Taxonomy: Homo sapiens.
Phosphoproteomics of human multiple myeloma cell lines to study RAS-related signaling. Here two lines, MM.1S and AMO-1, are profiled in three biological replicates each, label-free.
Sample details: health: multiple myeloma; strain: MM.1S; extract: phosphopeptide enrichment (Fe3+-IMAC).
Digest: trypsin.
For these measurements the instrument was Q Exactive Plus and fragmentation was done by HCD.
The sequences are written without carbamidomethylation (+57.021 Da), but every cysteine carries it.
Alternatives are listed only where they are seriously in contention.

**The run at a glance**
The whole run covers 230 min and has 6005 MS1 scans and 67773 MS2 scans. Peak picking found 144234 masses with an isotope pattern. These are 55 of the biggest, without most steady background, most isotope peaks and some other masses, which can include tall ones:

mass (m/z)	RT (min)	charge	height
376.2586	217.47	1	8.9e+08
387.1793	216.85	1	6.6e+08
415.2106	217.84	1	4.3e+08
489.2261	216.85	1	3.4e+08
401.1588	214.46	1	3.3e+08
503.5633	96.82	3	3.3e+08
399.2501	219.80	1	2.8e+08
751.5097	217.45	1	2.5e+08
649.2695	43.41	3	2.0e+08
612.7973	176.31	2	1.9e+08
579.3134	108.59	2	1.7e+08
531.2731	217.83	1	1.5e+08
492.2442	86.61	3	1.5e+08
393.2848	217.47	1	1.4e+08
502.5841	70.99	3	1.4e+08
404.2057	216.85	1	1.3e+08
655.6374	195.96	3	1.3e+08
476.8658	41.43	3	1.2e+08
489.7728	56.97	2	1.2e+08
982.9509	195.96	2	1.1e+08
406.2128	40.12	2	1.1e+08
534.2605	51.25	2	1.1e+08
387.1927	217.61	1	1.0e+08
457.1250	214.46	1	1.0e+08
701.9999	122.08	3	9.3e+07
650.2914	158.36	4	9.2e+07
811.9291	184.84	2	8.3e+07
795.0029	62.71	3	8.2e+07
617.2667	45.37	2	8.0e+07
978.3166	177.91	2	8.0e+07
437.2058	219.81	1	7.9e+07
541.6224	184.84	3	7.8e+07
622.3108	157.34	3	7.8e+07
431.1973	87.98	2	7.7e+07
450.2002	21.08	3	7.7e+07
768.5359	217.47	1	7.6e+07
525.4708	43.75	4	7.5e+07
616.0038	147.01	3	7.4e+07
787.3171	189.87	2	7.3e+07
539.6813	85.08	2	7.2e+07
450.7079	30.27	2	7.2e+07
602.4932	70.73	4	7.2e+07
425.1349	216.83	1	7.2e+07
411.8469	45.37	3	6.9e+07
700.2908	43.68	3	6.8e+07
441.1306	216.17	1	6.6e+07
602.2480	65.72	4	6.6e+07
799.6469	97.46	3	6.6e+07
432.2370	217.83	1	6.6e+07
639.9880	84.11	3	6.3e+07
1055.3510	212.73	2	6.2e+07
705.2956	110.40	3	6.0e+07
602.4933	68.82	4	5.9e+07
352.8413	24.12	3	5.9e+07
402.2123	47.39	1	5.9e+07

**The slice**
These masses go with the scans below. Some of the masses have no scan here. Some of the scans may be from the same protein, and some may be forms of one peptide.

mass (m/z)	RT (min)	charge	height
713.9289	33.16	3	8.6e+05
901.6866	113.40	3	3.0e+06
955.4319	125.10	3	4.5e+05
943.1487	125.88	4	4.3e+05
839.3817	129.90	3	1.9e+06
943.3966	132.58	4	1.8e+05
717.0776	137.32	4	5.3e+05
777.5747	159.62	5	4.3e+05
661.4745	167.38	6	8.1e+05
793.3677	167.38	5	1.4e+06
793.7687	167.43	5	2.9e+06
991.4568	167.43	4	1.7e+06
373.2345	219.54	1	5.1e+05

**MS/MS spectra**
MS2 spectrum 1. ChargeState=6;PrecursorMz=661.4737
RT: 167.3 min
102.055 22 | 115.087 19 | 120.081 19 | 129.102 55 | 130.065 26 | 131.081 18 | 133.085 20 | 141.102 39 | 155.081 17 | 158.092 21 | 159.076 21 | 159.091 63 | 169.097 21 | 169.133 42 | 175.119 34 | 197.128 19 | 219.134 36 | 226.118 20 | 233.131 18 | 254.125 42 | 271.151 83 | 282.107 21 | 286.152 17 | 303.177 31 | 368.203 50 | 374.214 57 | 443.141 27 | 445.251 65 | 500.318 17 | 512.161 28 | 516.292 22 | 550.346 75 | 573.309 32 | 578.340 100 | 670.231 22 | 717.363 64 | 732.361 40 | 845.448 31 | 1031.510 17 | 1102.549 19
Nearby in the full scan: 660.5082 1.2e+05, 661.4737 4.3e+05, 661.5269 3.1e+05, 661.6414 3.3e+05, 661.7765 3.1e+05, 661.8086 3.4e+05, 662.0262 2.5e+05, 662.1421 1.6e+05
Candidates, best first:
  NRPPLPAGTNS(+79.97)KGPPDFSSDEEREPT(+79.97)PVLGSGAAAAGR isolated at M+1 (prob. 15%)
  NRPPLPAGT(+79.97)NSKGPPDFSSDEEREPT(+79.97)PVLGSGAAAAGR isolated at M+1 (prob. 15%)
  NRPPLPAGT(+79.97)NS(+79.97)KGPPDFSSDEEREPTPVLGSGAAAAGR isolated at M+1 (prob. 10%)
  NRPPLPAGTNSKGPPDFS(+79.97)SDEEREPT(+79.97)PVLGSGAAAAGR isolated at M+1 (prob. 10%)
Positional isomers that this scan does not fully resolve.
Assigned peaks for the leading candidate:
102.055 Imm-E
120.081 Imm-F
131.081 int(GT-CO)
141.102 int(PA-CO)
155.081 int(GP)
158.092 y1-NH3
159.076 int(GT)
169.097 int(PA)
169.133 int(PV-CO)
175.119 y1
197.128 int(PV)
226.118 int(PAG)
233.131 b4^2
254.125 b2-NH3
271.151 b2
286.152 y3-NH3
303.177 y3
368.203 b3
374.214 y4
445.251 y5
516.292 y6
550.346 a5
573.309 y7
578.340 b5
717.363 y9

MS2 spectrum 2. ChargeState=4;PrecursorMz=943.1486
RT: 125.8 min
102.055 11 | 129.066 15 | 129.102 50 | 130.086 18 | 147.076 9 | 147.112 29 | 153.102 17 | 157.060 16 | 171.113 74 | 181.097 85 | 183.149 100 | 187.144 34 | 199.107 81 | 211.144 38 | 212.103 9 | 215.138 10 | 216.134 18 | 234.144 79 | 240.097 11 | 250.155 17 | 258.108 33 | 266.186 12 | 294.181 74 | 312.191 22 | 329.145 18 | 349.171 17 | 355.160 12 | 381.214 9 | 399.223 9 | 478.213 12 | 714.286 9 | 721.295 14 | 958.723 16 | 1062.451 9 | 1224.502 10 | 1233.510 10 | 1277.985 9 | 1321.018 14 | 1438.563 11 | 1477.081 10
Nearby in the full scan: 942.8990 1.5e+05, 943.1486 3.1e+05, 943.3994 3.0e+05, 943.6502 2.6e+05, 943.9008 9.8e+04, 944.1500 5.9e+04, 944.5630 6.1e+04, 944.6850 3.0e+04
Candidates, best first:
  SS(+79.97)TPLPTISSSAENTRQNGSNDSDRYSDNEEDSK isolated at M+1 (prob. 10%)
  SST(+79.97)PLPTISSSAENTRQNGSNDSDRYSDNEEDSK isolated at M+1 (prob. 10%)
  SSTPLPTISSSAENTRQNGSNDSDRYS(+79.97)DNEEDSK isolated at M+1 (prob. 5%)
  S(+79.97)STPLPTISSSAENTRQNGSNDSDRYSDNEEDSK isolated at M+1 (prob. 5%)
Positional isomers that this scan does not fully resolve.
Assigned peaks for the leading candidate:
102.055 Imm-E
129.102 y1-H2O
130.086 y1-NH3
147.112 y1
157.060 b2-H3PO4
216.134 y2-H2O
234.144 y2
258.108 b3-H3PO4
294.181 int(TPL-H2O)
312.191 int(TPL)
349.171 y3
355.160 b4-H3PO4
399.223 int(PTIS)
478.213 y4
714.286 y12-NH3^2
721.295 y6
1224.502 y10-H2O

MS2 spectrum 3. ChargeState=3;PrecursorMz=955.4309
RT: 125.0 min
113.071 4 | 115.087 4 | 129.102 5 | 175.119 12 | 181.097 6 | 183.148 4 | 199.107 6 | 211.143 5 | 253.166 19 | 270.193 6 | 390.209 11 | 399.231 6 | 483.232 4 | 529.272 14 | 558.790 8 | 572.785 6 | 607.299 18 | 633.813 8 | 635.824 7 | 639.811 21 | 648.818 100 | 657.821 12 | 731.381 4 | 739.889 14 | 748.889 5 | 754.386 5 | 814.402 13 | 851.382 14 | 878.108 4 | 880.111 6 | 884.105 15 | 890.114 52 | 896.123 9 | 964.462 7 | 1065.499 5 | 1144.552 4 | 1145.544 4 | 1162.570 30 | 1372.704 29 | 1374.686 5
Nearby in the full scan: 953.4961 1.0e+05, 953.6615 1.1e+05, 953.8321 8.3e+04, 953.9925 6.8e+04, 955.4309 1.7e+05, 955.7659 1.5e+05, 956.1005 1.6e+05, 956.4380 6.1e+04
Candidates, best first:
  LREQGTESRSS(+79.97)T(+79.97)PLPTISSSAENTR (prob. 50%)
  LREQGTESRS(+79.97)ST(+79.97)PLPTISSSAENTR (prob. 40%)
  LREQGTES(+79.97)RSST(+79.97)PLPTISSSAENTR (prob. 5%)
Positional isomers that this scan does not fully resolve.
Assigned peaks for the leading candidate:
175.119 y1
253.166 b2-NH3
270.193 b2
390.209 y3
399.231 b3
529.272 b9^2
572.785 b10^2
607.299 b11-H3PO4^2
814.402 b7
851.382 y8
964.462 y9
1065.499 y10
1144.552 b10
1145.544 y11-NH3
1162.570 y11
1372.704 y13

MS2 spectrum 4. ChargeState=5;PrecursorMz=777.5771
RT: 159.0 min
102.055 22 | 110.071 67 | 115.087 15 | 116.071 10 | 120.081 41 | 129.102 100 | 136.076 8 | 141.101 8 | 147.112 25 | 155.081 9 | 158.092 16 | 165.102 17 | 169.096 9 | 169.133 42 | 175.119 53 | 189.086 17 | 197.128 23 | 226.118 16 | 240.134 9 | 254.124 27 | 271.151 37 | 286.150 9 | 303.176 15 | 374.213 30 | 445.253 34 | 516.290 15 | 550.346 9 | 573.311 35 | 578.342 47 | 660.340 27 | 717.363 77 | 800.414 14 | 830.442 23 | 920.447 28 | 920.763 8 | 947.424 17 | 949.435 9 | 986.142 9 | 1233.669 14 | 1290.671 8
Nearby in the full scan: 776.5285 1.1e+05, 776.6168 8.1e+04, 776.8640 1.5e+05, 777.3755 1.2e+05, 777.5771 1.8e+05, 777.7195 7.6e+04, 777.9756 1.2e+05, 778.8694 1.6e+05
Candidates, best first:
  NRPPLPAGTNSKGPPDFSSDEEREPT(+79.97)PVLGSGAAAAGR isolated at M+1 (prob. 50%)
  NRPPLPAGTNSKGPPDFSS(+79.97)DEEREPTPVLGSGAAAAGR isolated at M+1 (prob. 25%)
  NRPPLPAGTNSKGPPDFS(+79.97)SDEEREPTPVLGSGAAAAGR isolated at M+1 (prob. 15%)
Positional isomers that this scan does not fully resolve.
Assigned peaks for the leading candidate:
102.055 Imm-E
120.081 Imm-F
141.101 int(PA-CO)
155.081 int(GP)
158.092 y1-NH3
169.096 int(PA)
169.133 int(PV-CO)
175.119 y1
197.128 int(PV)
226.118 int(PAG)
254.124 b2-NH3
271.151 b2
286.150 y3-NH3
303.176 y3
374.213 y4
445.253 y5
516.290 y6
550.346 a5
573.311 y7
578.342 b5
660.340 y8
717.363 y9
800.414 b16^2
830.442 y10
1233.669 b12
1290.671 b13

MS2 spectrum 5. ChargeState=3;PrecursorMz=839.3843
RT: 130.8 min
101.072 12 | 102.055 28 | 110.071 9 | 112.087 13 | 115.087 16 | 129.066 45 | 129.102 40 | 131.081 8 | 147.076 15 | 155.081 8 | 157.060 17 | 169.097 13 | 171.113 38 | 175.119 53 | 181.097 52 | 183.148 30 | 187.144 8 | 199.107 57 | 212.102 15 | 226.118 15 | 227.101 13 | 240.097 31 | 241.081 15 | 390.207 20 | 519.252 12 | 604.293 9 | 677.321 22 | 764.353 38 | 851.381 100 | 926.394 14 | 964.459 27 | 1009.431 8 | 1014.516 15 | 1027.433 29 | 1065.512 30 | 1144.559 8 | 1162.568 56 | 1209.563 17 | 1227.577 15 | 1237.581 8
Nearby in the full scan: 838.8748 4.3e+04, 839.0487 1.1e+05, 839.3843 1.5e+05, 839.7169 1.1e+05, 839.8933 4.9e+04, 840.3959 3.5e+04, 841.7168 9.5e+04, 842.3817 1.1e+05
Candidates, best first:
  EQGTESRSST(+79.97)PLPTISSSAENTR isolated at M+1 (prob. 35%)
  EQGTESRSS(+79.97)TPLPTISSSAENTR isolated at M+1 (prob. 20%)
  EQGTES(+79.97)RSSTPLPTISSSAENTR isolated at M+1 (prob. 15%)
  EQGT(+79.97)ESRSSTPLPTISSSAENTR isolated at M+1 (prob. 10%)
Positional isomers that this scan does not fully resolve.
Assigned peaks for the leading candidate:
101.072 Imm-Q
102.055 a1
112.087 Imm-R-NH3
171.113 int(PT-CO)
175.119 y1
181.097 int(PT-H2O)
199.107 int(PT)
240.097 b2-H2O
241.081 b2-NH3
390.207 y3
519.252 y4
677.321 y6
764.353 y7
851.381 y8
964.459 y9
1065.512 y10
1144.559 y11-H2O
1162.568 y11

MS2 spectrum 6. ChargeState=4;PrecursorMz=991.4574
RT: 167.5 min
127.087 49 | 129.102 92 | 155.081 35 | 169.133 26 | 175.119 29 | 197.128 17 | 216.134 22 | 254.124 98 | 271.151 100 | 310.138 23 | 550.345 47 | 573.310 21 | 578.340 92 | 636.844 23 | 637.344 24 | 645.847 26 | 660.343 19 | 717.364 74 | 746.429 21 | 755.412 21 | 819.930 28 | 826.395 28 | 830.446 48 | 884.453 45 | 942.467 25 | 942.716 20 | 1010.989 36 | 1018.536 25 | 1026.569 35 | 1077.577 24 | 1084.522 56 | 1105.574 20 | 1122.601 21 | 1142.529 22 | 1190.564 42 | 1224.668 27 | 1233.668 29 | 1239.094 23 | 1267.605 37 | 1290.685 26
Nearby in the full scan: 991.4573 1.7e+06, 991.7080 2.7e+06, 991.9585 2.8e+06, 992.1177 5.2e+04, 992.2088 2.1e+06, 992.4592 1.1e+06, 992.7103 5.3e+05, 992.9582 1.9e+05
Candidates, best first:
  NRPPLPAGTNSKGPPDFS(+79.97)S(+79.97)DEEREPTPVLGSGAAAAGR (prob. 85%)
Assigned peaks:
127.087 int(GP-CO)
155.081 int(GP)
169.133 int(PV-CO)
175.119 y1
197.128 int(PV)
216.134 int(SK)
254.124 b2-NH3
271.151 b2
310.138 int(PPD)
550.345 a5
573.310 y7
578.340 b5
636.844 b13-H2O^2
637.344 b13-H2O^2 iso1
645.847 b13^2
660.343 y8
717.364 y9
746.429 b7
755.412 y16^2
819.930 y17^2
830.446 y10
884.453 y18^2
1018.536 b10
1026.569 y12
1077.577 a11
1105.574 b11
1224.668 y14
1233.668 b12
1290.685 b13

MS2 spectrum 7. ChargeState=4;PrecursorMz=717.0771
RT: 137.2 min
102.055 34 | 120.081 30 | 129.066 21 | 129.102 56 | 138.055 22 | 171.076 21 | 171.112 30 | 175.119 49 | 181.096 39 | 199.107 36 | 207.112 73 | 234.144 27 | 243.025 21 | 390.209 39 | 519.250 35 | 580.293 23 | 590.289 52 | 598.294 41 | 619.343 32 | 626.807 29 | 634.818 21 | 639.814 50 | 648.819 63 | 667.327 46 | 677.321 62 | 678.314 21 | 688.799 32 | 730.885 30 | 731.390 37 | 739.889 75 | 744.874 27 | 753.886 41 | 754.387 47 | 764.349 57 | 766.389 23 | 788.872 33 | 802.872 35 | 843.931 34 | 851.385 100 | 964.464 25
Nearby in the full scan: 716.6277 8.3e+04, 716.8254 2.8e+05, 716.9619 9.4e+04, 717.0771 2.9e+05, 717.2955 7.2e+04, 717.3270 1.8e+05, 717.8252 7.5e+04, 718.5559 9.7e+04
Candidates, best first:
  LREQGTESRSS(+79.97)T(+79.97)PLPTISSSAENTR isolated at M+1 (prob. 15%)
  LREQGTES(+79.97)RSST(+79.97)PLPTISSSAENTR isolated at M+1 (prob. 15%)
  LREQGTESRS(+79.97)ST(+79.97)PLPTISSSAENTR isolated at M+1 (prob. 10%)
  LREQGT(+79.97)ESRSST(+79.97)PLPTISSSAENTR isolated at M+1 (prob. 10%)
Positional isomers that this scan does not fully resolve.
Assigned peaks for the leading candidate:
102.055 Imm-E
175.119 y1
390.209 y3
519.250 y4
590.289 y5
677.321 y6
764.349 y7
802.872 b14-H3PO4^2
851.385 y8
964.464 y9

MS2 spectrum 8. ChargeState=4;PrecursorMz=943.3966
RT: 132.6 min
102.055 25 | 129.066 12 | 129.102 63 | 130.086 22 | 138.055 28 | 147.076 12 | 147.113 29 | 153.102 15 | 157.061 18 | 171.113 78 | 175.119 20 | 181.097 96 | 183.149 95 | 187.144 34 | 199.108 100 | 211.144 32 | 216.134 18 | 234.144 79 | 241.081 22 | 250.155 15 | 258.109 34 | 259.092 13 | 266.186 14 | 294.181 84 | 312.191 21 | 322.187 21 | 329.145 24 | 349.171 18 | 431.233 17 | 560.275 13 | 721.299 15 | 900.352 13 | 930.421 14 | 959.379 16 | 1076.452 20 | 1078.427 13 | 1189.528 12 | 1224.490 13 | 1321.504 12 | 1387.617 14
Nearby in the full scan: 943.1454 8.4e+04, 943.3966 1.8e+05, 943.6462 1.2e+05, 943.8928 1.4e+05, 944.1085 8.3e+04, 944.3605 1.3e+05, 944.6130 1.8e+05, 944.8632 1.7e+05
Candidates, best first:
  SSTPLPTIS(+79.97)SSAENTRQN(+0.98)GSNDSDRYSDNEEDSK isolated at M+1 (prob. 15%)
  SSTPLPTISSSAENTRQNGSNDSDRYS(+79.97)DNEEDSK isolated at M+2 (prob. 5%)
  SSTPLPTISSSAENTRQNGS(+79.97)NDSDRYSDNEEDSK isolated at M+2 (prob. 5%)
  SSTPLPTISSSAENTRQNGSNDS(+79.97)DRYSDNEEDSK isolated at M+2 (prob. 5%)
Assigned peaks for the leading candidate:
102.055 Imm-E
129.102 y1-H2O
130.086 y1-NH3
147.076 a2
147.113 y1
157.061 b2-H2O
216.134 y2-H2O
234.144 y2
258.109 b3-H2O
294.181 int(TPL-H2O)
312.191 int(TPL)
349.171 y3
721.299 y6
900.352 y16-H2O^2
1224.490 y10-H2O

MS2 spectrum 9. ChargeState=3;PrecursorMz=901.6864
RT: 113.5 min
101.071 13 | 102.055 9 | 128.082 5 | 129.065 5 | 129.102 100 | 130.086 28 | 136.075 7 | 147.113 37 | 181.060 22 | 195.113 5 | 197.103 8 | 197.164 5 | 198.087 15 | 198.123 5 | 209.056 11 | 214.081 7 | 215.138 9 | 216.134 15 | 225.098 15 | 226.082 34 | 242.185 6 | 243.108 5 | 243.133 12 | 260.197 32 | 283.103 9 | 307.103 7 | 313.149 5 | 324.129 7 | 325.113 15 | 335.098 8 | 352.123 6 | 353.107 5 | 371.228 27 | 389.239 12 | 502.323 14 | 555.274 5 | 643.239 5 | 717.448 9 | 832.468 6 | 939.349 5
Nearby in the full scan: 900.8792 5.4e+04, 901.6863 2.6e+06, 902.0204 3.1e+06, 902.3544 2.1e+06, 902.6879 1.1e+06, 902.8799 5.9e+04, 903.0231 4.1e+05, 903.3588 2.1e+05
Candidates, best first:
  QNGS(+79.97)NDS(+79.97)DRYSDNEEDSKIELK (prob. 25%)
  QNGS(+79.97)NDSDRYS(+79.97)DNEEDSKIELK (prob. 20%)
  QNGSNDS(+79.97)DRYS(+79.97)DNEEDSKIELK (prob. 20%)
  QNGSNDS(+79.97)DRY(+79.97)SDNEEDSKIELK (prob. 5%)
Positional isomers that this scan does not fully resolve.
Assigned peaks for the leading candidate:
101.071 a1
102.055 Imm-E
129.102 y1-H2O
130.086 y1-NH3
136.075 Imm-Y
147.113 y1
198.123 int(SK-H2O)
215.138 int(IE-CO)
216.134 int(SK)
225.098 b2-H2O
226.082 b2-NH3
242.185 y2-H2O
243.108 b2
243.133 int(IE)
260.197 y2
283.103 b3-NH3
371.228 y3-H2O
389.239 y3
502.323 y4
717.448 y6

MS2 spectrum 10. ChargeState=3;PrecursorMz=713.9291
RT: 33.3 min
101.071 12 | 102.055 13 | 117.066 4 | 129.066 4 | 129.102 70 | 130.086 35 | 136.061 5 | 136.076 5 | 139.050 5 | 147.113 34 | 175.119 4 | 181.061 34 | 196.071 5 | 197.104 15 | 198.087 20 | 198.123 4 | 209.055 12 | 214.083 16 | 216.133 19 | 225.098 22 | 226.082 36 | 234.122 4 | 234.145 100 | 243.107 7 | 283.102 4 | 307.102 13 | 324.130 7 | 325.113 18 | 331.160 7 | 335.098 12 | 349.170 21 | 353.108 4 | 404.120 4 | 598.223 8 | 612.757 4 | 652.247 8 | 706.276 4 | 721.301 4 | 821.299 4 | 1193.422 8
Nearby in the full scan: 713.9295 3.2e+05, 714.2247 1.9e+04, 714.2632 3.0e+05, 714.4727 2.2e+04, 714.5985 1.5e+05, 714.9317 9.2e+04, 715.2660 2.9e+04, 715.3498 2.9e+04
Candidates, best first:
  QNGSNDSDRYS(+79.97)DNEEDSK (prob. 55%)
  QNGS(+79.97)NDSDRYSDNEEDSK (prob. 25%)
  QNGSNDS(+79.97)DRYSDNEEDSK (prob. 5%)
Positional isomers that this scan does not fully resolve.
Assigned peaks for the leading candidate:
101.071 a1
102.055 Imm-E
129.102 y1-H2O
130.086 y1-NH3
136.076 Imm-Y
147.113 y1
216.133 y2-H2O
225.098 b2-H2O
226.082 b2-NH3
234.145 y2
243.107 b2
283.102 b3-NH3
331.160 y3-H2O
349.170 y3
598.223 b6-H2O
612.757 y10-H3PO4^2
721.301 y6

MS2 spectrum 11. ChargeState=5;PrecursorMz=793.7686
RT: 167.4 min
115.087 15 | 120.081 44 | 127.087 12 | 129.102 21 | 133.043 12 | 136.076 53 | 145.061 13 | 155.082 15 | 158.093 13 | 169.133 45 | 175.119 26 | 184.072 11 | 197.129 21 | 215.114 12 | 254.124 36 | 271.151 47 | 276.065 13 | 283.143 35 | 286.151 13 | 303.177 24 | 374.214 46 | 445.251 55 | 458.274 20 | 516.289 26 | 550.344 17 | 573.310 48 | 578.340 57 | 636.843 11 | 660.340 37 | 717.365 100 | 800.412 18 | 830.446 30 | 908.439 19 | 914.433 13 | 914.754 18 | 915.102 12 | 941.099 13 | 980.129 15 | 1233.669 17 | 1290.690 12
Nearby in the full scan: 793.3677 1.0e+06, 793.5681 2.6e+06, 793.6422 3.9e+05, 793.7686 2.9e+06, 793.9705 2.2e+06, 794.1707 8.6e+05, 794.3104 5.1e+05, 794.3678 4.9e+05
Candidates, best first:
  NRPPLPAGTNSKGPPDFSS(+79.97)DEEREPT(+79.97)PVLGSGAAAAGR isolated at M+2 (prob. 45%)
  NRPPLPAGTNSKGPPDFS(+79.97)SDEEREPT(+79.97)PVLGSGAAAAGR isolated at M+2 (prob. 30%)
  NRPPLPAGTNSKGPPDFS(+79.97)S(+79.97)DEEREPTPVLGSGAAAAGR isolated at M+2 (prob. 10%)
Positional isomers that this scan does not fully resolve.
Assigned peaks for the leading candidate:
120.081 Imm-F
127.087 int(GP-CO)
145.061 int(GS)
155.082 int(GP)
158.093 y1-NH3
169.133 int(PV-CO)
175.119 y1
197.129 int(PV)
215.114 y2-NH3
254.124 b2-NH3
271.151 b2
286.151 y3-NH3
303.177 y3
374.214 y4
445.251 y5
516.289 y6
550.344 a5
573.310 y7
578.340 b5
636.843 b13-H2O^2
660.340 y8
717.365 y9
800.412 b16^2
830.446 y10
1233.669 b12
1290.690 b13

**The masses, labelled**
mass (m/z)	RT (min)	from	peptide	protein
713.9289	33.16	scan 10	QNGSNDSDRYS(+79.97)DNEEDSK (site uncertain)	TMPO
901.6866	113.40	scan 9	QNGS(+79.97)NDS(+79.97)DRYSDNEEDSKIELK (only a guess)	TMPO, if the peptide is right
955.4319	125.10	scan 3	LREQGTESRSS(+79.97)T(+79.97)PLPTISSSAENTR (site uncertain)	TMPO
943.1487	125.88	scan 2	SS(+79.97)TPLPTISSSAENTRQNGSNDSDRYSDNEEDSK isolated at M+1 (only a guess)	TMPO, if the peptide is right
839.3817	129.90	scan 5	EQGTESRSST(+79.97)PLPTISSSAENTR isolated at M+1 (only a guess)	TMPO, if the peptide is right
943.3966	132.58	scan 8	SSTPLPTIS(+79.97)SSAENTRQN(+0.98)GSNDSDRYSDNEEDSK isolated at M+1 (only a guess)	TMPO, if the peptide is right
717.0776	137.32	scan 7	LREQGTESRSS(+79.97)T(+79.97)PLPTISSSAENTR isolated at M+1 (only a guess)	TMPO, if the peptide is right
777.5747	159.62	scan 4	NRPPLPAGTNSKGPPDFSSDEEREPT(+79.97)PVLGSGAAAAGR isolated at M+1 (site uncertain)	TMPO
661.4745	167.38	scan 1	NRPPLPAGTNS(+79.97)KGPPDFSSDEEREPT(+79.97)PVLGSGAAAAGR isolated at M+1 (only a guess)	TMPO, if the peptide is right
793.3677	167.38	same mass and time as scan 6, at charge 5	NRPPLPAGTNSKGPPDFS(+79.97)S(+79.97)DEEREPTPVLGSGAAAAGR	TMPO
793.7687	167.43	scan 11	NRPPLPAGTNSKGPPDFSS(+79.97)DEEREPT(+79.97)PVLGSGAAAAGR isolated at M+2 (site uncertain)	TMPO
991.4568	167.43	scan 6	NRPPLPAGTNSKGPPDFS(+79.97)S(+79.97)DEEREPTPVLGSGAAAAGR	TMPO
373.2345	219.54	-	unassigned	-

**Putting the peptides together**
- Scans 3, 4, 6, 10 and 11: 3 peptides of Lamina-associated polypeptide 2, isoforms beta/gamma (TMPO, P42167). These scans cover residues 49-86 and 149-191 of its 454 residues. Scans 1, 2, 5, 7, 8 and 9 may belong here too.